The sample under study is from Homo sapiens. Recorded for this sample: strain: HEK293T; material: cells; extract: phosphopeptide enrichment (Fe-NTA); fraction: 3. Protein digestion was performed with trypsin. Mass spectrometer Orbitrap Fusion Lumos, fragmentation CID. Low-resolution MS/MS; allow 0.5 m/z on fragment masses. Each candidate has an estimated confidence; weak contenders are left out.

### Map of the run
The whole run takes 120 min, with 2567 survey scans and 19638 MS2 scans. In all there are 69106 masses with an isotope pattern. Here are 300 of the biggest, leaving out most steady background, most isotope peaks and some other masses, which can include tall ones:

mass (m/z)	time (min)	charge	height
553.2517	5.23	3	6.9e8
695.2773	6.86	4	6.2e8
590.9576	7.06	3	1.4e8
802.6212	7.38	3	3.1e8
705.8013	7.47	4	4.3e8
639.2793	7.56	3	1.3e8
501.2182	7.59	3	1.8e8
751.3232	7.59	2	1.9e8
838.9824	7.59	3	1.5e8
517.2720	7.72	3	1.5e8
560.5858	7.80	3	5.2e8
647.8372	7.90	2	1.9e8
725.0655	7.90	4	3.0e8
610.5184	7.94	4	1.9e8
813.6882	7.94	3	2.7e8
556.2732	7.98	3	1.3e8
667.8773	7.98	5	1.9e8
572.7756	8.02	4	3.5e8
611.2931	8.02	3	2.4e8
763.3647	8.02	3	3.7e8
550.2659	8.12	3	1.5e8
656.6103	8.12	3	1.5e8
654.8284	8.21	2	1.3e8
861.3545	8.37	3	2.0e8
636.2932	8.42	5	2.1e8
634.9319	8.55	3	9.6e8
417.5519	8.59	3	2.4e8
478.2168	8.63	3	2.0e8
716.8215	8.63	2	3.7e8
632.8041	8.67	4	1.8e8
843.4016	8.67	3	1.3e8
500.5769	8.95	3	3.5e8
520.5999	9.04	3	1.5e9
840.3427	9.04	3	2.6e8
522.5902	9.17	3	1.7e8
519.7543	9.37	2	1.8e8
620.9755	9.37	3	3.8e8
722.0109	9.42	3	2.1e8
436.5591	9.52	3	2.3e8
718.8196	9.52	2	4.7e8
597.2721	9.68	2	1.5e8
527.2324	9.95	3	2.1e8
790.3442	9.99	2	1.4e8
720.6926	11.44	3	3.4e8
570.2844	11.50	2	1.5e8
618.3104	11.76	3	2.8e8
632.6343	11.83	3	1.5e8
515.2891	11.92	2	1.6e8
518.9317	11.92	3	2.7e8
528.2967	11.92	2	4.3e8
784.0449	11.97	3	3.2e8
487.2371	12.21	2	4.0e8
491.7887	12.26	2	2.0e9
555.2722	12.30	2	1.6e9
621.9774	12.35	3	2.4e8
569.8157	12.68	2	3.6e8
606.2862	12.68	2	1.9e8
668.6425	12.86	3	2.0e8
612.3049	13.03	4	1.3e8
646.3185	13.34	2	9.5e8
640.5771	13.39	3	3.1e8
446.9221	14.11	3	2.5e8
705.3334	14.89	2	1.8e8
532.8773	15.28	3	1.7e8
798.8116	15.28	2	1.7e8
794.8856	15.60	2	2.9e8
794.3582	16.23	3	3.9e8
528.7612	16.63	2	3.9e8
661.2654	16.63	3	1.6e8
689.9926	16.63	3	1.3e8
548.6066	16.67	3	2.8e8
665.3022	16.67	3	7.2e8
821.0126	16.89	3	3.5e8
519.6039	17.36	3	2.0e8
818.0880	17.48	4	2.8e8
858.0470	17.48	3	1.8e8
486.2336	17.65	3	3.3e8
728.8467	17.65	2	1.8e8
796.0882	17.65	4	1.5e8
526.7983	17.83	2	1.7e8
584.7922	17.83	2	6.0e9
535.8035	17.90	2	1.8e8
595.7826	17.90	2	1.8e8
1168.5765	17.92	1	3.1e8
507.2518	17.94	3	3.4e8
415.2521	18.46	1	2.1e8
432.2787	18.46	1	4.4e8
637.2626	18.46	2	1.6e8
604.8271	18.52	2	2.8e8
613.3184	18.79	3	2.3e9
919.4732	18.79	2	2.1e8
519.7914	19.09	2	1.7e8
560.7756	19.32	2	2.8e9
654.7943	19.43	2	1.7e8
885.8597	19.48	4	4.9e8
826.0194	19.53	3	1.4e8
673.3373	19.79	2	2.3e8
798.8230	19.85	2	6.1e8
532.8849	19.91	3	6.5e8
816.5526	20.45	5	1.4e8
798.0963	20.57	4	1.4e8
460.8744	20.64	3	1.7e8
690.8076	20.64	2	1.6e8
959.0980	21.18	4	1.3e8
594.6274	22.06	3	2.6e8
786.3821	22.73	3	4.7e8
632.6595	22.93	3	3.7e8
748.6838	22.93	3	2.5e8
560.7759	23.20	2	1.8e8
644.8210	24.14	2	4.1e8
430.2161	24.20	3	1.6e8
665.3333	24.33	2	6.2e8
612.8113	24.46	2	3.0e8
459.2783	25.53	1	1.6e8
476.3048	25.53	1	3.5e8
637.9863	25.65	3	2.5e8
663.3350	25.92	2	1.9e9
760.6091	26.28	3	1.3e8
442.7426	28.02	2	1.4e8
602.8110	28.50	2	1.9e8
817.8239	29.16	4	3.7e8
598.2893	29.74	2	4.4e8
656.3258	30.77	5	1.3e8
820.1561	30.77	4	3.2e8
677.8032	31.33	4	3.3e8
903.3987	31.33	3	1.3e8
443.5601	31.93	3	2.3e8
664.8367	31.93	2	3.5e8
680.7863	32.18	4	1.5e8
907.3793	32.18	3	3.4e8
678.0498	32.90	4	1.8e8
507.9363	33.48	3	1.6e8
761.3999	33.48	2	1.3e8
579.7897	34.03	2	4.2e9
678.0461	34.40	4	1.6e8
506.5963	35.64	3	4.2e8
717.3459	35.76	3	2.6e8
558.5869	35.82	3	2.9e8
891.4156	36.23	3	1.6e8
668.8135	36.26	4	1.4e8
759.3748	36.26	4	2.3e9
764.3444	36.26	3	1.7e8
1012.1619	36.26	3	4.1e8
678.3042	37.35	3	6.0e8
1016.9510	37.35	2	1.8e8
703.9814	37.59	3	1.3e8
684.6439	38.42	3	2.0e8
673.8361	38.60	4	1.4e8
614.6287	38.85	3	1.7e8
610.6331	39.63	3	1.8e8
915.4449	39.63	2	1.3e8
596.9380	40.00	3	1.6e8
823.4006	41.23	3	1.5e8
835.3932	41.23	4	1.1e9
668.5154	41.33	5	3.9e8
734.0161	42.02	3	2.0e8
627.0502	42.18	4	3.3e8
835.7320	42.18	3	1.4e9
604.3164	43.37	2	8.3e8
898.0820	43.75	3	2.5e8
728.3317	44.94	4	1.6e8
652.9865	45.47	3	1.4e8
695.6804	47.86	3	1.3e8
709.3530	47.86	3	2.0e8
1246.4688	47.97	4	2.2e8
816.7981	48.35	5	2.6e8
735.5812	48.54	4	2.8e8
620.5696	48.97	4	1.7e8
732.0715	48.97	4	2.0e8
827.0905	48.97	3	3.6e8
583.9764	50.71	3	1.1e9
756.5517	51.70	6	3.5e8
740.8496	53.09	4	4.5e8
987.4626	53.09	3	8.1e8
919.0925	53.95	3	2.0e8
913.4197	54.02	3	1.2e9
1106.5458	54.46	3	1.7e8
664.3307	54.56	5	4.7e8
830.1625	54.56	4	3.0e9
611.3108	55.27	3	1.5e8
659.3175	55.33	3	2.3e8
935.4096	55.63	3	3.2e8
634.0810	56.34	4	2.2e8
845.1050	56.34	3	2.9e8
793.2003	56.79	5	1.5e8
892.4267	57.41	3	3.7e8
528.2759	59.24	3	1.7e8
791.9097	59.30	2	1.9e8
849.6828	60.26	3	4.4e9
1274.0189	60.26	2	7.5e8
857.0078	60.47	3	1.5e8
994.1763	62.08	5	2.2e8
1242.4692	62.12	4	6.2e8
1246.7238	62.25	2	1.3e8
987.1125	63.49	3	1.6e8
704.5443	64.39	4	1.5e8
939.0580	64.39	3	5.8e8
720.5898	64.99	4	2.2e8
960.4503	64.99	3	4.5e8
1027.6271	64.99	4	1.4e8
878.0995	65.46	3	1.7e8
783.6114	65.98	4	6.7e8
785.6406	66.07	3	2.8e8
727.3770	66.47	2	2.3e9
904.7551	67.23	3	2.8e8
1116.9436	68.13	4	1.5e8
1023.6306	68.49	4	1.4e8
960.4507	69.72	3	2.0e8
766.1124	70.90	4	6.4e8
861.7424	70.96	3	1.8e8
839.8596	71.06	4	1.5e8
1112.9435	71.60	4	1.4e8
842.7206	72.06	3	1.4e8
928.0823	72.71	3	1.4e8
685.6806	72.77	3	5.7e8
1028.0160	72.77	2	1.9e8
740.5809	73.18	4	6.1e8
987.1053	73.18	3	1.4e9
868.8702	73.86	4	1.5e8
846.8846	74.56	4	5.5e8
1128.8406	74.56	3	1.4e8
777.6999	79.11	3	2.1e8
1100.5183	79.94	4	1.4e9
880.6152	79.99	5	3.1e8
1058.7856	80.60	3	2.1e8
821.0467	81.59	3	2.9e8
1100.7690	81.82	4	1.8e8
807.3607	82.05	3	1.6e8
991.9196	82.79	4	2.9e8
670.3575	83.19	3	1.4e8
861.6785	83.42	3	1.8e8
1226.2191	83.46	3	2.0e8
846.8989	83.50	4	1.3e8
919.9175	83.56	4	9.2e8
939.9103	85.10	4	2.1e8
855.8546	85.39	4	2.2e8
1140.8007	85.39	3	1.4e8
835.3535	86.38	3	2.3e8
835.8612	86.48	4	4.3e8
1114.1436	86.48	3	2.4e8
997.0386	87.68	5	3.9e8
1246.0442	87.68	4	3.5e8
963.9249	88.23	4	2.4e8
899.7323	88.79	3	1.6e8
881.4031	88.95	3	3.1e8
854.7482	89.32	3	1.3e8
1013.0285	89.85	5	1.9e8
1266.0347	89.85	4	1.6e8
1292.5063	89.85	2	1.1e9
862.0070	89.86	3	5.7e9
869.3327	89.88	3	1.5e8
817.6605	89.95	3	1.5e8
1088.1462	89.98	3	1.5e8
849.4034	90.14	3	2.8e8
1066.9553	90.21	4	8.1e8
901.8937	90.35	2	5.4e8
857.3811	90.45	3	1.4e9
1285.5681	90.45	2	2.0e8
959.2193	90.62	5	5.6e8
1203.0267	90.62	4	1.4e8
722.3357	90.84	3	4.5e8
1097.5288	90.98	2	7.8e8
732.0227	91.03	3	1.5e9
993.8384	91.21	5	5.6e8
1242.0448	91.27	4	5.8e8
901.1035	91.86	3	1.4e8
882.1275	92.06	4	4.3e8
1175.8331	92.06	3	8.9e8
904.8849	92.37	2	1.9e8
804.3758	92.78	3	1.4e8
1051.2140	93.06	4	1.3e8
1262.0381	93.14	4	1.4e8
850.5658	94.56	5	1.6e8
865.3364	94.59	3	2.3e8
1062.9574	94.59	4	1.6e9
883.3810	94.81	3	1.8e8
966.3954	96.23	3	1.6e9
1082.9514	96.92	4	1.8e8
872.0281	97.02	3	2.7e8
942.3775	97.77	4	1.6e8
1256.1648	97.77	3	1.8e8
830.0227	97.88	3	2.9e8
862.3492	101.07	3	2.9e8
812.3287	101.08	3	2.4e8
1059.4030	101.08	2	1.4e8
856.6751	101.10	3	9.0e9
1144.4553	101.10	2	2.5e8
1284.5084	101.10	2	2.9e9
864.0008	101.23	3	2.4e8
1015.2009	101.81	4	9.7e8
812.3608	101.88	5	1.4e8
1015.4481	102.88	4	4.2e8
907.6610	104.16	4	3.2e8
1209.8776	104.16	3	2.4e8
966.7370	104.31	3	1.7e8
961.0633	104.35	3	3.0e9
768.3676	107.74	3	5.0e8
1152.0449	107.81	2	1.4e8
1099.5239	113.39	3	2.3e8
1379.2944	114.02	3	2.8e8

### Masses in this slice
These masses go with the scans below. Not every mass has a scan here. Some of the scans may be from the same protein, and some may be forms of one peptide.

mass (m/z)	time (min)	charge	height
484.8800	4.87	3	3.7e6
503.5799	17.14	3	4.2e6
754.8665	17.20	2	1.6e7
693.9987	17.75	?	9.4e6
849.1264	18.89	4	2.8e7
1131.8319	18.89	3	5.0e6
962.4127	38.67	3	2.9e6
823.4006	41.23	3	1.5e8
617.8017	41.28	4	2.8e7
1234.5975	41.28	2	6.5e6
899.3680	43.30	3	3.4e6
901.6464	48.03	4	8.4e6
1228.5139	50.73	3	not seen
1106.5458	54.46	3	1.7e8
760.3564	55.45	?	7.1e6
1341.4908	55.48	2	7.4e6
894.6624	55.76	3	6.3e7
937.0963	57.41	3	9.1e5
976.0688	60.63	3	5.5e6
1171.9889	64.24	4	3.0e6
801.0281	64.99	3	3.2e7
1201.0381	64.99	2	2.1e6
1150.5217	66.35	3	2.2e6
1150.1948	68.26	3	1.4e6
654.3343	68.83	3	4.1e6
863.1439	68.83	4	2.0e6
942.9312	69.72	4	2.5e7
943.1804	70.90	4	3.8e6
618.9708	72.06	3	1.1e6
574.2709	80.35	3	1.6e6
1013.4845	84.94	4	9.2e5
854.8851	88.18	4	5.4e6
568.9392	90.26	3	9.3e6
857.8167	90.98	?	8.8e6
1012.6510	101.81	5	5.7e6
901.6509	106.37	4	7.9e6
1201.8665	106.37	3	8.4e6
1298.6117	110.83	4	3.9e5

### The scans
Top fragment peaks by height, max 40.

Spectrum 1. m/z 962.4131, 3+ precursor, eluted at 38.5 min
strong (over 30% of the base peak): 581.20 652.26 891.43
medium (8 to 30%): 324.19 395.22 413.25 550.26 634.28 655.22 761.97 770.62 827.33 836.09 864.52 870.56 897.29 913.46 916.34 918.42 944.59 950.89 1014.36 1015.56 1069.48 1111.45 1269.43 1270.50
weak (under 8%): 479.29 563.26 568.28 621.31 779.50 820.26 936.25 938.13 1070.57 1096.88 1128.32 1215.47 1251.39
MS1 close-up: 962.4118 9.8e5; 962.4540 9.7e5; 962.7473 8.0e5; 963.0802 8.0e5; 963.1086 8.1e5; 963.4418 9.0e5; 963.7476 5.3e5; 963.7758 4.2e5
Candidate: [TMT6plex]-GPNYTSGYGTNSELSNPS[Phospho]ETESER
Chance of being right: 60%
Other possibilities: [TMT6plex]-GPNYTSGYGTNSELSNPSETES[Phospho]ER (confidence 20%); [TMT6plex]-GPNYTSGYGTNSELSNPSET[Phospho]ESER (confidence 10%)
Source protein: RNA-binding protein FXR1 (FXR1, P51114)
Fragment matches (top candidate):
1014.36 y8
836.09 b14²⁺
770.62 b13-H2O²⁺
870.56 b15-H2O²⁺
916.34 y8-H3PO4
1069.48 b8
1111.45 y9-NH3
936.25 b16²⁺
1128.32 y9
1215.47 y10
779.50 b13²⁺
621.31 y5
1070.57 b8+i

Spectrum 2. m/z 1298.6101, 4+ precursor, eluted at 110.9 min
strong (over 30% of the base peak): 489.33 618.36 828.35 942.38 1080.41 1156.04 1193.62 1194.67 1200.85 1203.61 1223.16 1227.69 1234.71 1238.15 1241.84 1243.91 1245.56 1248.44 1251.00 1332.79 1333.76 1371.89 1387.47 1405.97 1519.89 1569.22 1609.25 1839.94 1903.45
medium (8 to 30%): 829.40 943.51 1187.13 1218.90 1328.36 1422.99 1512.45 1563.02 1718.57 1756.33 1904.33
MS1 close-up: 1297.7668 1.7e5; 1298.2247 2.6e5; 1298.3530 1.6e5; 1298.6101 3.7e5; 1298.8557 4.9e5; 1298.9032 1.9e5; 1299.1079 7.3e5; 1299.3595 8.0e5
Candidate: [TMT6plex]-VPEPEALDLPDDLNLDS[Phospho]EDK[TMT6plex]NGGEDTDNEEGEEENPLEIK[TMT6plex] at M+1
Chance of being right: 25%
Other possibilities: [TMT6plex]-VPEPEALDLPDDLNLDSEDK[TMT6plex]NGGEDT[Phospho]DNEEGEEENPLEIK[TMT6plex] at M+1 (confidence 15%); [TMT6plex]-VPEPEALDLPDDLNLDSEDK[TMT6plex]N[Deamidated]GGEDT[Phospho]DNEEGEEENPLEIK[TMT6plex] (confidence 10%)
Source protein: Midasin (MDN1, Q9NU22), if the peptide is right
Fragment matches (top candidate):
1193.62 b9
828.35 y5
1200.85 y8
1080.41 b8
489.33 y2
942.38 y6
618.36 y3
829.40 y5+i
943.51 y6+i

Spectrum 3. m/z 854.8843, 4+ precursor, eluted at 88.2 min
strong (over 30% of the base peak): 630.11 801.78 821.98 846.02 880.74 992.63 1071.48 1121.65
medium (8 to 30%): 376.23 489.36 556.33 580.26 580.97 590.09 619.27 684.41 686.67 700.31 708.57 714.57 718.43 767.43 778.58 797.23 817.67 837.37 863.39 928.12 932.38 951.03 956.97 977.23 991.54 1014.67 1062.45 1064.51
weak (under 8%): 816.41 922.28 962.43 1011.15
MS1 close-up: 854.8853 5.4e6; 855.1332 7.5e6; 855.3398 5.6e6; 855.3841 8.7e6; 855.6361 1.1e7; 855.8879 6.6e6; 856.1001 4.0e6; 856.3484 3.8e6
Candidate: [TMT6plex]-QVVQT[Phospho]PNT[Phospho]VLST[Phospho]PFRTPSNGAEGLT[Phospho]PR
Chance of being right: 15%
Other possibilities: [TMT6plex]-QVVQT[Phospho]PNT[Phospho]VLSTPFRT[Phospho]PSNGAEGLT[Phospho]PR (confidence 10%); [TMT6plex]-QVVQT[Phospho]PNTVLST[Phospho]PFRT[Phospho]PSNGAEGLT[Phospho]PR (confidence 10%); [TMT6plex]-QVVQT[Phospho]PNTVLS[Phospho]T[Phospho]PFRTPSNGAEGLT[Phospho]PR (confidence 10%)
Source protein: Cell division cycle 5-like protein (CDC5L, Q99459), if the peptide is right
Fragment matches (top candidate):
1071.48 b16-H3PO4²⁺ or y19-H2O²⁺
880.74 y8
767.43 b5-H3PO4
718.43 y13²⁺
1064.51 y10-NH3
590.09 y11²⁺
684.41 b4
556.33 b3
863.39 y8-NH3
991.54 b14²⁺
962.43 b6

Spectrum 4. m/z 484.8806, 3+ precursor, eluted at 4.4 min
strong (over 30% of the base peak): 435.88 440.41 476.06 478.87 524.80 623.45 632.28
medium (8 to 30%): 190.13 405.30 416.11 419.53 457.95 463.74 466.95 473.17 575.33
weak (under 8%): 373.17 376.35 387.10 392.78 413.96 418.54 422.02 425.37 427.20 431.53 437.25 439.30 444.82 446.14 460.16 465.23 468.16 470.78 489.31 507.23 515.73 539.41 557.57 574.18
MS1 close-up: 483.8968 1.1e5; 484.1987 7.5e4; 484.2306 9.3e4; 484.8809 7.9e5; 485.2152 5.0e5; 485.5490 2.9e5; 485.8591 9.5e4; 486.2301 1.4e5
Candidate: [Acetyl]-M[Oxidation]NTAPS[Phospho]RPSPTR
Chance of being right: 65%
Other possibilities: [Acetyl]-M[Oxidation]NTAPSRPS[Phospho]PTR (confidence 35%)
Source protein: Nuclear receptor coactivator 5 (NCOA5, Q9HCD5)
Fragment matches (top candidate):
632.28 y11²⁺
476.06 b4 or y9-H3PO4²⁺
524.80 y9²⁺
478.87 prec-H2O³⁺
405.30 b3
190.13 b1
575.33 y10²⁺
539.41 y5-H2O
489.31 y8²⁺
373.17 y3
460.16 y4

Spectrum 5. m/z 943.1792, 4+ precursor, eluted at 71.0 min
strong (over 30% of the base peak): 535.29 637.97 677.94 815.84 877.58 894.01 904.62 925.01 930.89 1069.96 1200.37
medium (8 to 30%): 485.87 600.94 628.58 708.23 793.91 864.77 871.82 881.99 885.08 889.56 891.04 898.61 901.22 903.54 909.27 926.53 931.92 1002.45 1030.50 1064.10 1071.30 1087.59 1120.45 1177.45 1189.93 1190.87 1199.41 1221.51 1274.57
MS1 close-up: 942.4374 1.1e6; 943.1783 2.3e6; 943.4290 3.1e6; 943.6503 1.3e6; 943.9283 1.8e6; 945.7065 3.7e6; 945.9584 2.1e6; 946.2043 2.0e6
Candidate: [TMT6plex]-APVSSTESVIQSNTPT[Phospho]PPPSQPLNETAEEES[Phospho]R at M+1
Chance of being right: 25%
Other possibilities: [TMT6plex]-APVSSTESVIQSNTPT[Phospho]PPPS[Phospho]QPLNETAEEESR at M+1 (confidence 25%); [TMT6plex]-APVSSTESVIQSNT[Phospho]PT[Phospho]PPPSQPLNETAEEESR at M+1 (confidence 10%); [TMT6plex]-APVSSTESVIQSNTPT[Phospho]PPPSQPLNET[Phospho]AEEESR at M+1 (confidence 5%)
Source protein: Echinoderm microtubule-associated protein-like 4 (EML4, Q9HC35), if the peptide is right
Fragment matches (top candidate):
677.94 y11²⁺
815.84 b14²⁺
1069.96 y18²⁺
930.89 y16²⁺
1200.37 b10
600.94 b10²⁺
1071.30 y19-H3PO4²⁺
1120.45 y19²⁺
1087.59 b9
901.22 y7
1177.45 y20²⁺

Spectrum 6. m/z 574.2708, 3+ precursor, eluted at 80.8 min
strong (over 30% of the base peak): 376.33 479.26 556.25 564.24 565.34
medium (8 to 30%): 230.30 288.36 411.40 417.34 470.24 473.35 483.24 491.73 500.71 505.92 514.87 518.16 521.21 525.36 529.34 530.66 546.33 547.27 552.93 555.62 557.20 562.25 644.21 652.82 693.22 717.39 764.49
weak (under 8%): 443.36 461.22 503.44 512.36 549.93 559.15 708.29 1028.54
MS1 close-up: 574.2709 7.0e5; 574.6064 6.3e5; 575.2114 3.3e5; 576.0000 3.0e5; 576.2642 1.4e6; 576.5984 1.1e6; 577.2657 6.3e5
Candidate: [TMT6plex]-WLDES[Dehydrated]DAEM[Oxidation]ELR
Chance of being right: 70%
Other possibilities: [TMT6plex]-WLDESD[Dehydrated]AEM[Oxidation]ELR (confidence 10%); [TMT6plex]-WLDE[Dehydrated]SDAEM[Oxidation]ELR (confidence 10%)
Source protein: Very-long-chain (3R)-3-hydroxyacyl-CoA dehydratase 3 (HACD3, Q9P035)
Fragment matches (top candidate):
564.24 y4
479.26 b6²⁺
514.87 b7²⁺
693.22 y5
546.33 y4-H2O
529.34 b2
417.34 y3
764.49 y6
505.92 b7-H2O²⁺
288.36 y2
470.24 b6-H2O²⁺
717.39 b10²⁺
652.82 b9²⁺
1028.54 b7
512.36 b2-NH3
708.29 b10-H2O²⁺

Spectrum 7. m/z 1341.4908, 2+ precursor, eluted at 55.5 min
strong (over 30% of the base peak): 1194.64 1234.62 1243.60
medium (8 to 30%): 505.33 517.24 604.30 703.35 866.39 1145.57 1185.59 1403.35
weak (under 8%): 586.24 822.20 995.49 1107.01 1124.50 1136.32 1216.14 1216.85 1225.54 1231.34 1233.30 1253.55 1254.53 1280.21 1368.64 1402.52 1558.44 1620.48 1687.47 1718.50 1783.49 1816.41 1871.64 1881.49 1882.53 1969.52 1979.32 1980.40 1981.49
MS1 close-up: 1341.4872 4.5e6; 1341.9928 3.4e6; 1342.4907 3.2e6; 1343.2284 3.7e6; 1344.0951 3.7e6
Candidate: [TMT6plex]-TADS[Phospho]S[Phospho]S[Phospho]S[Phospho]EDEEEYVVEK[TMT6plex]
Chance of being right: 90%
Other possibilities: [TMT6plex]-T[Phospho]ADSS[Phospho]S[Phospho]S[Phospho]EDEEEYVVEK[TMT6plex] (confidence 5%)
Source protein: Chromobox protein homolog 5 (CBX5, P45973)
Fragment matches (top candidate):
604.30 y3
703.35 y4
866.39 y5
505.33 y2
517.24 b3
1253.55 y8
1124.50 y7
995.49 y6
1368.64 y9
1980.40 b13+i
1816.41 b12
1979.32 b13
1687.47 b11
1558.44 b10
1718.50 b12-H3PO4
1881.49 b13-H3PO4
1216.14 b8-H3PO4
586.24 b4-H3PO4
1254.53 y8+i

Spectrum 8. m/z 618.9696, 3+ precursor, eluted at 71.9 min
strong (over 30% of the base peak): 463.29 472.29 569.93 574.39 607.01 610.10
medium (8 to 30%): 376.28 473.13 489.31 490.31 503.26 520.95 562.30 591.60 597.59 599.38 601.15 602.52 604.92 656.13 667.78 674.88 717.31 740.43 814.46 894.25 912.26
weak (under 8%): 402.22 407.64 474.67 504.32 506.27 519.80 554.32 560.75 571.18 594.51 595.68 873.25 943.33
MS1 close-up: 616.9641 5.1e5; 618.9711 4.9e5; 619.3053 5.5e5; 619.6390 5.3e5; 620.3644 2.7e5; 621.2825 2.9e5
Candidate: [TMT6plex]-LES[Phospho]EGSPETLTNLR
Chance of being right: 55%
Other possibilities: [TMT6plex]-LESEGS[Phospho]PETLTNLR (confidence 35%)
Source protein: Very-long-chain (3R)-3-hydroxyacyl-CoA dehydratase 3 (HACD3, Q9P035)
Fragment matches (top candidate):
472.29 b2 or y8²⁺
463.29 y8-H2O²⁺
569.93 b8²⁺
912.26 b6
599.38 y5-NH3
503.26 y4
894.25 b6-H2O
667.78 b10-H2O²⁺
814.46 b6-H3PO4
717.31 y6
520.95 b8-H3PO4²⁺
504.32 y4+i
402.22 y3
943.33 y8
560.75 b8-H2O²⁺

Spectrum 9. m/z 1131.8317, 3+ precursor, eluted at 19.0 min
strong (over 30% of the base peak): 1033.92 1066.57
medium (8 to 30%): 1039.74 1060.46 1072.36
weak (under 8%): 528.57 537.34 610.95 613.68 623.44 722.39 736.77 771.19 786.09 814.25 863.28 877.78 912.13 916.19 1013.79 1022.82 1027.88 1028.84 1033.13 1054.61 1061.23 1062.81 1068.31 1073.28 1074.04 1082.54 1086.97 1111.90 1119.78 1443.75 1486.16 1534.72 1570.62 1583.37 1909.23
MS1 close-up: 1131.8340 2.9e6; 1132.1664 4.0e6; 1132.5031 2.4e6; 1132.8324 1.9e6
Candidate: [TMT6plex]-ENQS[Phospho]EGK[TMT6plex]GSDS[Phospho]DS[Phospho]EGDNPEK[TMT6plex]K[TMT6plex]
Chance of being right: 45%
Other possibilities: [TMT6plex]-ENQSEGK[TMT6plex]GS[Phospho]DS[Phospho]DS[Phospho]EGDNPEK[TMT6plex]K[TMT6plex] (confidence 35%)
Source protein: Vacuolar protein sorting-associated protein 4A (VPS4A, Q9UN37), if the peptide is right
Fragment matches (top candidate):
1033.92 y14-NH3²⁺
537.34 y5²⁺
863.28 y11-H3PO4²⁺
722.39 y9-H3PO4²⁺
736.77 b10-H3PO4²⁺
1054.61 b15-H3PO4²⁺
786.09 b10²⁺
1570.62 b10
1443.75 y9-H3PO4

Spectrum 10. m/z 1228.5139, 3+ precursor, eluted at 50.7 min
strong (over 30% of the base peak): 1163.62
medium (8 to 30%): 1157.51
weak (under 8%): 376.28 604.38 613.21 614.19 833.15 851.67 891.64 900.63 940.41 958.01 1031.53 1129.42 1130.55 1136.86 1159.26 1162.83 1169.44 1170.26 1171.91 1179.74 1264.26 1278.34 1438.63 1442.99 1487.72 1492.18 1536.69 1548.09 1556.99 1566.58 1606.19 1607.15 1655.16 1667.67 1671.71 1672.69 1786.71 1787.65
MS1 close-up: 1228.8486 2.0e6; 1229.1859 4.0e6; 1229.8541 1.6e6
Candidate: [TMT6plex]-MHDGELEEQEEDDEK[TMT6plex]S[Phospho]DS[Phospho]EGGDLDK[TMT6plex]
Chance of being right: 99%
Source protein: Midasin (MDN1, Q9NU22)
Fragment matches:
613.21 b3
1171.91 b16-H3PO4²⁺
958.01 y13-H3PO4²⁺
1129.42 y8
604.38 y3
900.63 y12-H3PO4²⁺
1442.99 y20²⁺
1671.71 b12
1786.71 b13
376.28 y1
1130.55 y8+i
1031.53 y8-H3PO4
614.19 b3+i
1548.09 b23-H3PO4²⁺

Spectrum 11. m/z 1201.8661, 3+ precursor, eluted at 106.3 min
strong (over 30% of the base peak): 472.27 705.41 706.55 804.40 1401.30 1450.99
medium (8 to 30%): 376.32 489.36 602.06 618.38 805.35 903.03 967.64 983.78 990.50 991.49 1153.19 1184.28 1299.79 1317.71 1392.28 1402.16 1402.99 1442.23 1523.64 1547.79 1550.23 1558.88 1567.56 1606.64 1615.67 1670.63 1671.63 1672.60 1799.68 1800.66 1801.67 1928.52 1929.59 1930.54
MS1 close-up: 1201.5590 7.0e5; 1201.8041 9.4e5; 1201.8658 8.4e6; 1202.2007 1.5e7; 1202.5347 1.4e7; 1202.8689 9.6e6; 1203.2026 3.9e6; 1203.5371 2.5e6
Candidate: [TMT6plex]-LEPGLDEEDT[Phospho]DFEEEDDNPDWVSELK[TMT6plex]
Chance of being right: 99%
Source protein: Serine/threonine-protein kinase Nek3 (NEK3, P51956)
Fragment matches:
705.41 y4
1401.30 b22-H3PO4²⁺
706.55 y4+i
804.40 y5
472.27 b2
489.36 y2
805.35 y5+i
376.32 y1
990.50 y6
991.49 y6+i
1799.68 b13
602.06 y8²⁺
967.64 y14²⁺
618.38 y3
1670.63 b12
903.03 y13²⁺
1523.64 b11

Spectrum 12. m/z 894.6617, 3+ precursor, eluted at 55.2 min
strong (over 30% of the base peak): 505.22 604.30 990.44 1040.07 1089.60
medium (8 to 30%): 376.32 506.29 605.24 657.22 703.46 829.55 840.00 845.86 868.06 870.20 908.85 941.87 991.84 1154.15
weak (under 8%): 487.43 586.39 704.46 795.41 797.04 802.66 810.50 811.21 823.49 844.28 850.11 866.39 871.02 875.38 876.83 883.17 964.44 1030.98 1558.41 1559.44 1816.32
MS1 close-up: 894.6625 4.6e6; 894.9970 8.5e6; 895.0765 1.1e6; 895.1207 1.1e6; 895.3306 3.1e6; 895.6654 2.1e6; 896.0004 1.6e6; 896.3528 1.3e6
Candidate: [TMT6plex]-TADS[Phospho]S[Phospho]S[Phospho]S[Phospho]EDEEEYVVEK[TMT6plex]
Chance of being right: 45%
Other possibilities: [TMT6plex]-T[Phospho]ADSS[Phospho]S[Phospho]S[Phospho]EDEEEYVVEK[TMT6plex] (confidence 15%); [TMT6plex]-T[Phospho]ADS[Phospho]S[Phospho]SS[Phospho]EDEEEYVVEK[TMT6plex] (confidence 10%); [TMT6plex]-T[Phospho]ADS[Phospho]SS[Phospho]S[Phospho]EDEEEYVVEK[TMT6plex] (confidence 10%)
Source protein: Chromobox protein homolog 5 (CBX5, P45973), if the peptide is right
Fragment matches (top candidate):
1040.07 b14²⁺
1089.60 b15²⁺
990.44 b13²⁺
604.30 y3
505.22 y2
908.85 b12²⁺
376.32 y1
1154.15 b16²⁺
703.46 y4
605.24 y3+i
506.29 y2+i
1030.98 b14-H2O²⁺
844.28 b11²⁺
795.41 b11-H3PO4²⁺
1558.41 b10
704.46 y4+i
866.39 y5
1816.32 b12
1559.44 b10+i

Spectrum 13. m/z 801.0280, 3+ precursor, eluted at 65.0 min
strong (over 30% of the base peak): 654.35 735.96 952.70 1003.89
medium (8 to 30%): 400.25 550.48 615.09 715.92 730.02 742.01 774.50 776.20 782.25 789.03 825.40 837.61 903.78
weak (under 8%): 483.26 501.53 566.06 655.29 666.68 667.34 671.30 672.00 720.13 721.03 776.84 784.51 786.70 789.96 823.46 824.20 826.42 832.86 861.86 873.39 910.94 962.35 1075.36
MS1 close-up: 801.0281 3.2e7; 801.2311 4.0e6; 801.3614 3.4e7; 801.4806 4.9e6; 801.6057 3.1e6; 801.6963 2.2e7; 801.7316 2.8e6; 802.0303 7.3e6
Candidate: [TMT6plex]-GGLNT[Phospho]PLHESDFSGVT[Phospho]PQR
Chance of being right: 95%
Source protein: Cell division cycle 5-like protein (CDC5L, Q99459)
Fragment matches:
654.35 b5-H3PO4
952.70 b16-H3PO4²⁺
715.92 b11²⁺
400.25 y3
825.40 y14²⁺
550.48 b8²⁺
615.09 b9²⁺
671.30 y12-H3PO4²⁺
873.39 y8-H3PO4
655.29 b5-H3PO4+i
962.35 b7
566.06 b9-H3PO4²⁺
501.53 b8-H3PO4²⁺
910.94 b15²⁺
832.86 b13²⁺
483.26 y4-H3PO4

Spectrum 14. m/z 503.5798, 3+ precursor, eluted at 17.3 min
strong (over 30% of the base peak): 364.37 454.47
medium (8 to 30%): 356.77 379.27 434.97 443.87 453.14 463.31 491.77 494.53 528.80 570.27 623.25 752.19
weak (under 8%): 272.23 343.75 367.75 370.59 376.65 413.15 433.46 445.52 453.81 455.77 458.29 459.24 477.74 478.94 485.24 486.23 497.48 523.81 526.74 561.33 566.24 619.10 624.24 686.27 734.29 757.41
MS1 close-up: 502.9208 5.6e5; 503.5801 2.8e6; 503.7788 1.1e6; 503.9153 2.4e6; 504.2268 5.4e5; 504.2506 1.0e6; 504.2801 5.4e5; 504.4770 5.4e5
Candidate: [TMT6plex]-TPSNGAEGLT[Phospho]PR
Chance of being right: 99%
Source protein: Cell division cycle 5-like protein (CDC5L, Q99459)
Fragment matches:
463.31 b8-H2O²⁺
623.25 y5
379.27 b6²⁺
443.87 b7²⁺
752.19 y6
528.80 b9²⁺
570.27 b10-H3PO4²⁺
453.14 y3
272.23 y2
376.65 y6²⁺
757.41 b6
566.24 y4
686.27 b5
734.29 y6-H2O
624.24 y5+i

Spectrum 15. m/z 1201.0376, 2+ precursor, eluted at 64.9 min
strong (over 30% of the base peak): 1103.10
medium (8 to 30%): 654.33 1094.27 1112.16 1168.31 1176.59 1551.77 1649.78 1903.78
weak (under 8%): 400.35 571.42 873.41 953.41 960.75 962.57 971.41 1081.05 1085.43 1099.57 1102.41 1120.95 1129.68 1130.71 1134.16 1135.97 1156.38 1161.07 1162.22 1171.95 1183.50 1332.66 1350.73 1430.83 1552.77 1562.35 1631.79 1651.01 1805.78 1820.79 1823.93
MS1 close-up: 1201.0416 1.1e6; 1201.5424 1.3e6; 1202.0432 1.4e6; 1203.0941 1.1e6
Candidate: [TMT6plex]-GGLNT[Phospho]PLHESDFSGVT[Phospho]PQR
Chance of being right: 95%
Other possibilities: [TMT6plex]-GGLNT[Phospho]PLHESDFS[Phospho]GVTPQR (confidence 5%)
Source protein: Cell division cycle 5-like protein (CDC5L, Q99459)
Fragment matches (top candidate):
654.33 b5-H3PO4
1551.77 y14-H3PO4
1903.78 b16-H3PO4
1649.78 y14
1430.83 b11
873.41 y8-H3PO4
971.41 y8
400.35 y3
962.57 b7
953.41 y8-H2O
1820.79 b15
1332.66 b11-H3PO4
1099.57 b8
571.42 b4
1130.71 b9-H3PO4
1631.79 y14-H2O

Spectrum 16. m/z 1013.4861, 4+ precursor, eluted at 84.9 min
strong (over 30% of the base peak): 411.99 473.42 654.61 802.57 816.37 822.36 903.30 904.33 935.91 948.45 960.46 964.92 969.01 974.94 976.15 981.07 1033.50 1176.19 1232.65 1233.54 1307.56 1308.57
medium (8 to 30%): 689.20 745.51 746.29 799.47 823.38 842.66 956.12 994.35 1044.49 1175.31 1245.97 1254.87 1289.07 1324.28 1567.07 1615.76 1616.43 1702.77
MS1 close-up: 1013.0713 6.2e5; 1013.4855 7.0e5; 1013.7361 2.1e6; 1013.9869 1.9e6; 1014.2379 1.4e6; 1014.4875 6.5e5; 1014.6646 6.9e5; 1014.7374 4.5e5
Candidate: [TMT6plex]-SQEELSPS[Phospho]PPLLNPSTPQSTESQPTTGEPAT[Phospho]PK[TMT6plex]
Chance of being right: 70%
Other possibilities: [TMT6plex]-SQEELS[Phospho]PSPPLLNPSTPQSTESQPTTGEPAT[Phospho]PK[TMT6plex] (confidence 10%)
Source protein: MSL complex subunit 3 (MSL3, Q8N5Y2), if the peptide is right
Fragment matches (top candidate):
903.30 b6
654.61 y10²⁺ or y3
822.36 y5
411.99 y5²⁺
473.42 y2
904.33 b6+i
1307.56 y10
816.37 b5
1232.65 y21²⁺
994.35 b16²⁺
1289.07 y22²⁺
1175.31 y20²⁺
823.38 y5+i
745.51 b12-H3PO4²⁺
799.47 b5-NH3

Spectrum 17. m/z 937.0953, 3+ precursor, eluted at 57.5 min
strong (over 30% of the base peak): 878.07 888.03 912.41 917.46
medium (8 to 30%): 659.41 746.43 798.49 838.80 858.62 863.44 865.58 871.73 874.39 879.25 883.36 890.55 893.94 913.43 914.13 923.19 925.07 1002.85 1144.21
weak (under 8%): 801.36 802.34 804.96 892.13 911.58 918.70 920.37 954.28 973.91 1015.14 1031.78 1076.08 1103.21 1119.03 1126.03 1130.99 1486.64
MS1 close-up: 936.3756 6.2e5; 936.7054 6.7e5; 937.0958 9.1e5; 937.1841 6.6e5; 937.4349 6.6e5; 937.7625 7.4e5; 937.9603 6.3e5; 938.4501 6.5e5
Candidate: [TMT6plex]-SNS[Phospho]LDDSTEEVQSM[Oxidation]DVSPVSK[TMT6plex] at M+1
Chance of being right: 25%
Other possibilities: [TMT6plex]-SNSLDDS[Phospho]TEEVQSM[Oxidation]DVSPVSK[TMT6plex] at M+1 (confidence 10%); [TMT6plex]-S[Phospho]NSLDDSTEEVQSM[Oxidation]DVSPVSK[TMT6plex] at M+1 (confidence 5%); [TMT6plex]-SNSLDDSTEEVQSM[Oxidation]DVS[Phospho]PVSK[TMT6plex] at M+1 (confidence 5%)
Source protein: MAP7 domain-containing protein 2 (MAP7D2, Q96T17), if the peptide is right
Fragment matches (top candidate):
746.43 y5
659.41 y4
925.07 b14²⁺
802.34 b13-H3PO4²⁺
1486.64 b11

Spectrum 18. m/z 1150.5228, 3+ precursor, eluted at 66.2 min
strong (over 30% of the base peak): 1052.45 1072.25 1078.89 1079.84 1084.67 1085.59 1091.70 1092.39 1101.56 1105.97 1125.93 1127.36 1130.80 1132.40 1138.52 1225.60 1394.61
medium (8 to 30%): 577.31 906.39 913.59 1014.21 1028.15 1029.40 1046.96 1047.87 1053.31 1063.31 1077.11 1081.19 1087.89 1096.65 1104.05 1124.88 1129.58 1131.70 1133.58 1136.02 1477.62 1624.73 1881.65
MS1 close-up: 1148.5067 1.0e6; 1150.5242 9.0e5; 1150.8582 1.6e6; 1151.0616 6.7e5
Candidate: [TMT6plex]-GES[Phospho]ASPANEEITEEQNGTAN[Deamidated]GFSEINSK[TMT6plex]
Chance of being right: 60%
Source protein: Polycomb protein SUZ12 (SUZ12, Q15022), if the peptide is right
Fragment matches:
1225.60 y9
1394.61 b11
1624.73 b13
906.39 y6
1104.05 b19-H2O²⁺
913.59 y15²⁺
1477.62 b12-H2O
577.31 y3
1881.65 b15

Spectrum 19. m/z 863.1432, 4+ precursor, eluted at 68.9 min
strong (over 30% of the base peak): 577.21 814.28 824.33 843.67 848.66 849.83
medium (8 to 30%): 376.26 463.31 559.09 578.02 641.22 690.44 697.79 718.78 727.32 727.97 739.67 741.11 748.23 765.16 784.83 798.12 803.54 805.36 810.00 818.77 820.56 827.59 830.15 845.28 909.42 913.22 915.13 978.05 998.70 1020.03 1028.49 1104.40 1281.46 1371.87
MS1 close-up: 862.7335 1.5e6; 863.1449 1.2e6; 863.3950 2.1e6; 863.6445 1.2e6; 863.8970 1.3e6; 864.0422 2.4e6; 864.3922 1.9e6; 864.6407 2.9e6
Candidate: [TMT6plex]-GES[Phospho]ASPANEEITEEQN[Deamidated]GTANGFSEINSK[TMT6plex]
Chance of being right: 45%
Other possibilities: [TMT6plex]-GES[Phospho]ASPANEEITEEQNGTAN[Deamidated]GFSEINSK[TMT6plex] (confidence 40%)
Source protein: Polycomb protein SUZ12 (SUZ12, Q15022)
Fragment matches (top candidate):
577.21 y3
848.66 y14²⁺
1028.49 y17²⁺
784.83 y13²⁺
690.44 y4
463.31 y2
727.32 y12²⁺
376.26 y1
978.05 y16²⁺
1371.87 b24-H2O²⁺
909.42 b7
578.02 y3+i
1281.46 b10
741.11 b5

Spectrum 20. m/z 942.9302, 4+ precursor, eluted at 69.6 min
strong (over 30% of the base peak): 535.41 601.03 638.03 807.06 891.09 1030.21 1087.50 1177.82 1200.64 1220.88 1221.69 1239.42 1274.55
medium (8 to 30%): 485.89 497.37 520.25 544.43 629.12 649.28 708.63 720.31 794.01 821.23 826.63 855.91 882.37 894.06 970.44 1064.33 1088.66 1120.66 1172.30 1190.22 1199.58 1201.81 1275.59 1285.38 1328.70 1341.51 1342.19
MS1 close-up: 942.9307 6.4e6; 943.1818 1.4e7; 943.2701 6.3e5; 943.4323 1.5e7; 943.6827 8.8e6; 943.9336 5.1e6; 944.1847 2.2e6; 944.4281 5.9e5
Candidate: [TMT6plex]-APVSSTESVIQSNT[Phospho]PT[Phospho]PPPSQPLNETAEEESR
Chance of being right: 40%
Other possibilities: [TMT6plex]-APVSSTESVIQS[Phospho]NTPT[Phospho]PPPSQPLNETAEEESR (confidence 30%); [TMT6plex]-APVSSTESVIQSNT[Phospho]PTPPPS[Phospho]QPLNETAEEESR (confidence 10%); [TMT6plex]-APVSSTESVIQS[Phospho]NTPTPPPS[Phospho]QPLNETAEEESR (confidence 5%)
Source protein: Echinoderm microtubule-associated protein-like 4 (EML4, Q9HC35)
Fragment matches (top candidate):
638.03 y11²⁺
891.09 y16²⁺
1030.21 y18²⁺
1274.55 y11
1177.82 y20²⁺
601.03 b10²⁺
1200.64 b10
1087.50 b9
1220.88 y21²⁺
1285.38 y22²⁺
821.23 y7
1064.33 y9
970.44 b8-H2O
1341.51 y23²⁺
649.28 y5
1275.59 y11+i
544.43 b9²⁺
1120.66 y19²⁺
1328.70 b11
720.31 y6
794.01 y14²⁺
1199.58 b21-H3PO4²⁺
1172.30 y21-H3PO4²⁺
497.37 b3
1201.81 b10+i
1088.66 b9+i
520.25 y4

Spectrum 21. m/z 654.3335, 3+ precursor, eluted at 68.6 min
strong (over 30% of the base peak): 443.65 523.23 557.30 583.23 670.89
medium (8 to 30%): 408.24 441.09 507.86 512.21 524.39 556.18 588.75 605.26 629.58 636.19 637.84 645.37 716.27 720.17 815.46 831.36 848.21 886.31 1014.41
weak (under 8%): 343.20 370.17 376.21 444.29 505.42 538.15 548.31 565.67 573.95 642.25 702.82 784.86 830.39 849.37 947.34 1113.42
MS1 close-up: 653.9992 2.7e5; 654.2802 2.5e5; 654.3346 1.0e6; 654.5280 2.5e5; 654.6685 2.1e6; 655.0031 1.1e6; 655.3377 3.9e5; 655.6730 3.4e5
Candidate: [TMT6plex]-EEVEVAQVQVPT[Phospho]PAR
Chance of being right: 99%
Source protein: tRNA (guanine(27)-N(2))-dimethyltransferase (TRMT1L, Q7Z2T5)
Fragment matches:
557.30 b8²⁺
670.89 b10²⁺
523.23 y5-H3PO4
443.65 b6²⁺
507.86 b7²⁺
815.46 b5
720.17 y6
848.21 y7
1014.41 b7
524.39 y5-H3PO4+i
408.24 b5²⁺
716.27 b4
831.36 y7-NH3
886.31 b6
343.20 y3
538.15 y9²⁺
548.31 b8-H2O²⁺
1113.42 b8
830.39 y7-H2O
573.95 y10²⁺
947.34 y8

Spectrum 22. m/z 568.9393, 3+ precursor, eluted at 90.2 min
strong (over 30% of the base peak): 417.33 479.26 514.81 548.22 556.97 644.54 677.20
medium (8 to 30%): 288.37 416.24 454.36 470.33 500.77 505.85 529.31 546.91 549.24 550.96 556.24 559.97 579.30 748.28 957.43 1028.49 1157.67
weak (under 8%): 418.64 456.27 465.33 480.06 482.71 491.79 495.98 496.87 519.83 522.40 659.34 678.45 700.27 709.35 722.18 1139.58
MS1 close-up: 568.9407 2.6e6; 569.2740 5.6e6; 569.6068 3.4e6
Candidate: [TMT6plex]-WLDES[Dehydrated]DAEMELR
Chance of being right: 70%
Other possibilities: [TMT6plex]-WLDESD[Dehydrated]AEMELR (confidence 10%); [TMT6plex]-WLDE[Dehydrated]SDAEMELR (confidence 5%)
Source protein: Very-long-chain (3R)-3-hydroxyacyl-CoA dehydratase 3 (HACD3, Q9P035)
Fragment matches (top candidate):
548.22 y4
479.26 b6²⁺
514.81 b7²⁺
677.20 y5
644.54 b3 or b9²⁺
417.33 y3
529.31 b2
748.28 y6
288.37 y2
470.33 b6-H2O²⁺
505.85 b7-H2O²⁺
579.30 b8²⁺
1028.49 b7
957.43 b6
1157.67 b8
549.24 y4+i
416.24 b1
709.35 b10²⁺
700.27 b10-H2O²⁺
659.34 y5-H2O
522.40 y9-H2O²⁺
1139.58 b8-H2O

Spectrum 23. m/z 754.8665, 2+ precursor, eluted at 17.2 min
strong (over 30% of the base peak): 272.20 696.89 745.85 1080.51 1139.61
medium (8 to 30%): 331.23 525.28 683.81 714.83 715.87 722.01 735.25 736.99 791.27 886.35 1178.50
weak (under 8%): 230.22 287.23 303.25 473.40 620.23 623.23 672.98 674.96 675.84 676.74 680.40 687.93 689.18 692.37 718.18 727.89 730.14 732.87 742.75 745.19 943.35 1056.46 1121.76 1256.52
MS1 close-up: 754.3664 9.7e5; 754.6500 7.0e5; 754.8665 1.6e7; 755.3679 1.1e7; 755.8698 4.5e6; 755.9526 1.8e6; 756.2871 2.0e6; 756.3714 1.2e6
Candidate: [TMT6plex]-TPSNGAEGLT[Phospho]PR
Chance of being right: 90%
Source protein: Cell division cycle 5-like protein (CDC5L, Q99459)
Fragment matches:
1139.61 b10-H3PO4
1080.51 y11-H3PO4
272.20 y2
745.85 prec-H2O²⁺
886.35 b7
735.25 y6-NH3
331.23 b1
525.28 y5-H3PO4
1178.50 y11
1056.46 b9
623.23 y5
303.25 a1
943.35 b8

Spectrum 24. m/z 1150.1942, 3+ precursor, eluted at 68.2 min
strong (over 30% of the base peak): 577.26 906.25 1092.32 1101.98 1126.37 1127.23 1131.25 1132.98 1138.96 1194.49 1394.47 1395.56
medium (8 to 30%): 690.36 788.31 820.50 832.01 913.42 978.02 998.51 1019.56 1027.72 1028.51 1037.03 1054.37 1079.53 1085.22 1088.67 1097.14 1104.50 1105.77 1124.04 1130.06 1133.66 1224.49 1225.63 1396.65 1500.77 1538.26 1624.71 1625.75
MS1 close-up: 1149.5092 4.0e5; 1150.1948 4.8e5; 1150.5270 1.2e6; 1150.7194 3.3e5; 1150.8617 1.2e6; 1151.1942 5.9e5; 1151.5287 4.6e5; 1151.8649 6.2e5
Candidate: [TMT6plex]-GESAS[Phospho]PANEEITEEQNGTANGFSEINSK[TMT6plex]
Chance of being right: 75%
Other possibilities: [TMT6plex]-GES[Phospho]ASPANEEITEEQNGTANGFSEINSK[TMT6plex] (confidence 15%)
Source protein: Polycomb protein SUZ12 (SUZ12, Q15022)
Fragment matches (top candidate):
1395.56 b11+i
1394.47 b11
906.25 y6
577.26 y3
913.42 y15²⁺
1224.49 y9
1225.63 y9+i
978.02 b17-H3PO4²⁺
1624.71 b13
690.36 y4
1625.75 b13+i
1054.37 b9-H3PO4
1396.65 y11
998.51 b16²⁺

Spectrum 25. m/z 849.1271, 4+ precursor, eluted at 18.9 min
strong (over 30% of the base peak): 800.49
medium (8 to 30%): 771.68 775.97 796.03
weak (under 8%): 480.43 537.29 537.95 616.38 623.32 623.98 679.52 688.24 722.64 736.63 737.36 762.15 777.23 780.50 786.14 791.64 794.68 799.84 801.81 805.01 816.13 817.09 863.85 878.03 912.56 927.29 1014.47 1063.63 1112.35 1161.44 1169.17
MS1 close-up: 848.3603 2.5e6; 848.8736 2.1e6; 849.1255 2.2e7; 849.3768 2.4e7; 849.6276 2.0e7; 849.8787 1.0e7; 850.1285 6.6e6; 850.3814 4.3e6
Candidate: [TMT6plex]-ENQSEGK[TMT6plex]GS[Phospho]DS[Phospho]DS[Phospho]EGDNPEK[TMT6plex]K[TMT6plex]
Chance of being right: 75%
Other possibilities: [TMT6plex]-ENQS[Phospho]EGK[TMT6plex]GSDS[Phospho]DS[Phospho]EGDNPEK[TMT6plex]K[TMT6plex] (confidence 10%)
Source protein: Vacuolar protein sorting-associated protein 4A (VPS4A, Q9UN37), if the peptide is right
Fragment matches (top candidate):
800.49 b5-NH3
771.68 y9²⁺
537.29 y5²⁺
786.14 b10²⁺
480.43 y4²⁺
1112.35 b16-H3PO4²⁺
722.64 y9-H3PO4²⁺
912.56 y11²⁺
878.03 b12-H3PO4²⁺
737.36 b10-H3PO4²⁺

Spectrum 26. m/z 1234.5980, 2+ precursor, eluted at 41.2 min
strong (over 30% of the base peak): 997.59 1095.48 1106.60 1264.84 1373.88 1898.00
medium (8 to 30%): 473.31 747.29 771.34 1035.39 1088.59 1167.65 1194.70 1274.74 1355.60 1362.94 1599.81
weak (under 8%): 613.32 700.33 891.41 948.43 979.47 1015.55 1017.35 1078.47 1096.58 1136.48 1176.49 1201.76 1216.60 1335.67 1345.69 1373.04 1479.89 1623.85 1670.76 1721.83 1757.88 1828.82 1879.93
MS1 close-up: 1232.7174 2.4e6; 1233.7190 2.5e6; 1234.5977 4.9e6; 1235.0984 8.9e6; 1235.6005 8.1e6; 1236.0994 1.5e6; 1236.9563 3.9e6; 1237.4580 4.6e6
Candidate: [TMT6plex]-AETSEGSGSAPAVPEASAS[Phospho]PK[TMT6plex]
Chance of being right: 99%
Source protein: Methyl-CpG-binding protein 2 (MECP2, P51608)
Fragment matches:
1373.88 b13
997.59 y8-H3PO4
1106.60 b10
1898.00 b19-H3PO4
1264.84 y11-H3PO4
1095.48 y8
473.31 y2
1362.94 y11
1274.74 b12
1088.59 b10-H2O
1035.39 b9
1167.65 y10-H3PO4
1355.60 b13-H2O
747.29 b5
1194.70 y9
1599.81 b15
771.34 y6-H3PO4
1670.76 b16
1176.49 y9-H2O
1623.85 y16-H3PO4
891.41 b7
613.32 y4-H3PO4
948.43 b8
1828.82 b18
1335.67 y12-H3PO4
700.33 y5-H3PO4
1757.88 b17
1017.35 b9-H2O
1721.83 y16
1479.89 y14-H3PO4

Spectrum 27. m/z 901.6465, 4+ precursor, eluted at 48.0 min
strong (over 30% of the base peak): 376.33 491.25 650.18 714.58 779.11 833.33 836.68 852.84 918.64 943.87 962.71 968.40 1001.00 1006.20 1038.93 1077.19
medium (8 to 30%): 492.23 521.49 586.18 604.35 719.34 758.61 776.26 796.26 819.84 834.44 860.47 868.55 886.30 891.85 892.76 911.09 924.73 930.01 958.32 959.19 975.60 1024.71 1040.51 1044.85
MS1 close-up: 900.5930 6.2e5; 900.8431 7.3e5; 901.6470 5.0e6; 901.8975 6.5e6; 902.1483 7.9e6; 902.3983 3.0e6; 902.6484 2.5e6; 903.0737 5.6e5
Candidate: [TMT6plex]-MHDGELEEQEEDDEK[TMT6plex]SDS[Phospho]EGGDLDK[TMT6plex]
Chance of being right: 55%
Other possibilities: [TMT6plex]-MHDGELEEQEEDDEK[TMT6plex]S[Phospho]DSEGGDLDK[TMT6plex] (confidence 40%)
Source protein: Midasin (MDN1, Q9NU22)
Fragment matches (top candidate):
1001.00 b22³⁺
714.58 b10²⁺
836.68 b12²⁺
491.25 y2
962.71 b21³⁺ or y7
779.11 b11²⁺
833.33 y6
376.33 y1
604.35 y3
924.73 b19³⁺
521.49 b7²⁺
1024.71 y14²⁺
834.44 y6+i
776.26 y5
492.23 y2+i
975.60 y14-H3PO4²⁺
860.47 y12-H3PO4²⁺
719.34 y4

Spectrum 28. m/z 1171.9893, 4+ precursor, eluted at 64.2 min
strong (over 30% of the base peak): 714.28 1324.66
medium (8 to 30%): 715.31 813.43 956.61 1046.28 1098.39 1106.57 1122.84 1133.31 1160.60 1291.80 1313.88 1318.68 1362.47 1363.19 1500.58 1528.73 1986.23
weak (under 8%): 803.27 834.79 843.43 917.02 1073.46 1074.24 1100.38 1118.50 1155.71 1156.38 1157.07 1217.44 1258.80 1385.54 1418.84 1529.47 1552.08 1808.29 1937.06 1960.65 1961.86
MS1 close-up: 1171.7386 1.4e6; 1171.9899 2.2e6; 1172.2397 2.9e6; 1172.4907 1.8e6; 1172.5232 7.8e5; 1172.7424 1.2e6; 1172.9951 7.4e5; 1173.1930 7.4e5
Candidate: [TMT6plex]-EADEEGGENGPADQGFQPQEEEEREDS[Phospho]DTEEQVPEALER at M+1
Chance of being right: 50%
Other possibilities: [TMT6plex]-EADEEGGENGPADQGFQPQEEEEREDSDT[Phospho]EEQVPEALER at M+1 (confidence 25%)
Source protein: Midasin (MDN1, Q9NU22), if the peptide is right
Fragment matches (top candidate):
714.28 y6
1986.23 b33²⁺
1046.28 b8
1160.60 b9
715.31 y6+i
813.43 y7
1362.47 y22²⁺
1500.58 b13
1528.73 y25²⁺
1313.88 y21²⁺ or y22-H3PO4²⁺
1217.44 b10
1960.65 b17
1552.08 b26²⁺
1937.06 b33-H3PO4²⁺
1385.54 b12
803.27 b5

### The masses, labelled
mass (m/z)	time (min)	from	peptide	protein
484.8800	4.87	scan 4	[Acetyl]-M[Oxidation]NTAPS[Phospho]RPSPTR (site uncertain)	NCOA5
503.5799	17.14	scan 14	[TMT6plex]-TPSNGAEGLT[Phospho]PR	CDC5L
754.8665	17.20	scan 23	[TMT6plex]-TPSNGAEGLT[Phospho]PR	CDC5L
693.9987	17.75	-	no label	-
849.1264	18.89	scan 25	[TMT6plex]-ENQSEGK[TMT6plex]GS[Phospho]DS[Phospho]DS[Phospho]EGDNPEK[TMT6plex]K[TMT6plex] (uncertain)	VPS4A, if the peptide is right
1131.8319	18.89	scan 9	[TMT6plex]-ENQS[Phospho]EGK[TMT6plex]GSDS[Phospho]DS[Phospho]EGDNPEK[TMT6plex]K[TMT6plex] (only a guess)	VPS4A, if the peptide is right
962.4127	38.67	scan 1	[TMT6plex]-GPNYTSGYGTNSELSNPS[Phospho]ETESER (site uncertain)	FXR1
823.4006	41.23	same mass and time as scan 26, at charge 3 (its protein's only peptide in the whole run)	[TMT6plex]-AETSEGSGSAPAVPEASAS[Phospho]PK[TMT6plex]	MECP2 (rests on one peptide)
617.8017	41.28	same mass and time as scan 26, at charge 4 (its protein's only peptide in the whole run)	[TMT6plex]-AETSEGSGSAPAVPEASAS[Phospho]PK[TMT6plex]	MECP2 (rests on one peptide)
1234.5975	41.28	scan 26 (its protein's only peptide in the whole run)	[TMT6plex]-AETSEGSGSAPAVPEASAS[Phospho]PK[TMT6plex]	MECP2 (rests on one peptide)
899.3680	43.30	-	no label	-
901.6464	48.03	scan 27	[TMT6plex]-MHDGELEEQEEDDEK[TMT6plex]SDS[Phospho]EGGDLDK[TMT6plex] (site uncertain)	MDN1
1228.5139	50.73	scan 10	[TMT6plex]-MHDGELEEQEEDDEK[TMT6plex]S[Phospho]DS[Phospho]EGGDLDK[TMT6plex]	MDN1
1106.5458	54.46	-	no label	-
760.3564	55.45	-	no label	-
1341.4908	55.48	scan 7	[TMT6plex]-TADS[Phospho]S[Phospho]S[Phospho]S[Phospho]EDEEEYVVEK[TMT6plex] (site uncertain)	CBX5
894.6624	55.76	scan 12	[TMT6plex]-TADS[Phospho]S[Phospho]S[Phospho]S[Phospho]EDEEEYVVEK[TMT6plex] (only a guess)	CBX5, if the peptide is right
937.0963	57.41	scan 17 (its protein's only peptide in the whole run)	[TMT6plex]-SNS[Phospho]LDDSTEEVQSM[Oxidation]DVSPVSK[TMT6plex] at M+1 (only a guess)	MAP7D2, if the peptide is right (rests on one peptide)
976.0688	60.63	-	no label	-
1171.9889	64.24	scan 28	[TMT6plex]-EADEEGGENGPADQGFQPQEEEEREDS[Phospho]DTEEQVPEALER at M+1 (uncertain)	MDN1, if the peptide is right
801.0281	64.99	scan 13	[TMT6plex]-GGLNT[Phospho]PLHESDFSGVT[Phospho]PQR	CDC5L
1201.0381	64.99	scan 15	[TMT6plex]-GGLNT[Phospho]PLHESDFSGVT[Phospho]PQR (site uncertain)	CDC5L
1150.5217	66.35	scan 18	[TMT6plex]-GES[Phospho]ASPANEEITEEQNGTAN[Deamidated]GFSEINSK[TMT6plex] (uncertain)	SUZ12, if the peptide is right
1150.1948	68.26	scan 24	[TMT6plex]-GESAS[Phospho]PANEEITEEQNGTANGFSEINSK[TMT6plex] (site uncertain)	SUZ12
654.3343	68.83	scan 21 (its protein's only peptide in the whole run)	[TMT6plex]-EEVEVAQVQVPT[Phospho]PAR	TRMT1L (rests on one peptide)
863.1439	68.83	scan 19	[TMT6plex]-GES[Phospho]ASPANEEITEEQN[Deamidated]GTANGFSEINSK[TMT6plex] (uncertain)	SUZ12
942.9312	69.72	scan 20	[TMT6plex]-APVSSTESVIQSNT[Phospho]PT[Phospho]PPPSQPLNETAEEESR (site uncertain)	EML4
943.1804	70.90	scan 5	[TMT6plex]-APVSSTESVIQSNTPT[Phospho]PPPSQPLNETAEEES[Phospho]R at M+1 (only a guess)	EML4, if the peptide is right
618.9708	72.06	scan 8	[TMT6plex]-LES[Phospho]EGSPETLTNLR (site uncertain)	HACD3
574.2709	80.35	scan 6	[TMT6plex]-WLDES[Dehydrated]DAEM[Oxidation]ELR (site uncertain)	HACD3
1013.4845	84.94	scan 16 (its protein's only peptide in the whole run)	[TMT6plex]-SQEELSPS[Phospho]PPLLNPSTPQSTESQPTTGEPAT[Phospho]PK[TMT6plex] (uncertain)	MSL3, if the peptide is right (rests on one peptide)
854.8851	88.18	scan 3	[TMT6plex]-QVVQT[Phospho]PNT[Phospho]VLST[Phospho]PFRTPSNGAEGLT[Phospho]PR (only a guess)	CDC5L, if the peptide is right
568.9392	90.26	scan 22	[TMT6plex]-WLDES[Dehydrated]DAEMELR (site uncertain)	HACD3
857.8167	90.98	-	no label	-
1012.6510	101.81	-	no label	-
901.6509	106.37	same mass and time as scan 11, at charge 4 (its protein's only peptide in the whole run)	[TMT6plex]-LEPGLDEEDT[Phospho]DFEEEDDNPDWVSELK[TMT6plex]	NEK3 (rests on one peptide)
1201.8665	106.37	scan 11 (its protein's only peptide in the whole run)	[TMT6plex]-LEPGLDEEDT[Phospho]DFEEEDDNPDWVSELK[TMT6plex]	NEK3 (rests on one peptide)
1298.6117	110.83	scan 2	[TMT6plex]-VPEPEALDLPDDLNLDS[Phospho]EDK[TMT6plex]NGGEDTDNEEGEEENPLEIK[TMT6plex] at M+1 (only a guess)	MDN1, if the peptide is right

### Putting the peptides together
- Scans 6, 8 and 22: 2 peptides of Very-long-chain (3R)-3-hydroxyacyl-CoA dehydratase 3 (HACD3, Q9P035). These scans cover residues 110-121 and 133-146 of its 362 residues.
- Scans 13, 14, 15 and 23: 2 peptides of Cell division cycle 5-like protein (CDC5L, Q99459). These scans cover residues 381-399 and 415-426 of its 802 residues. Scan 3 may belong here too.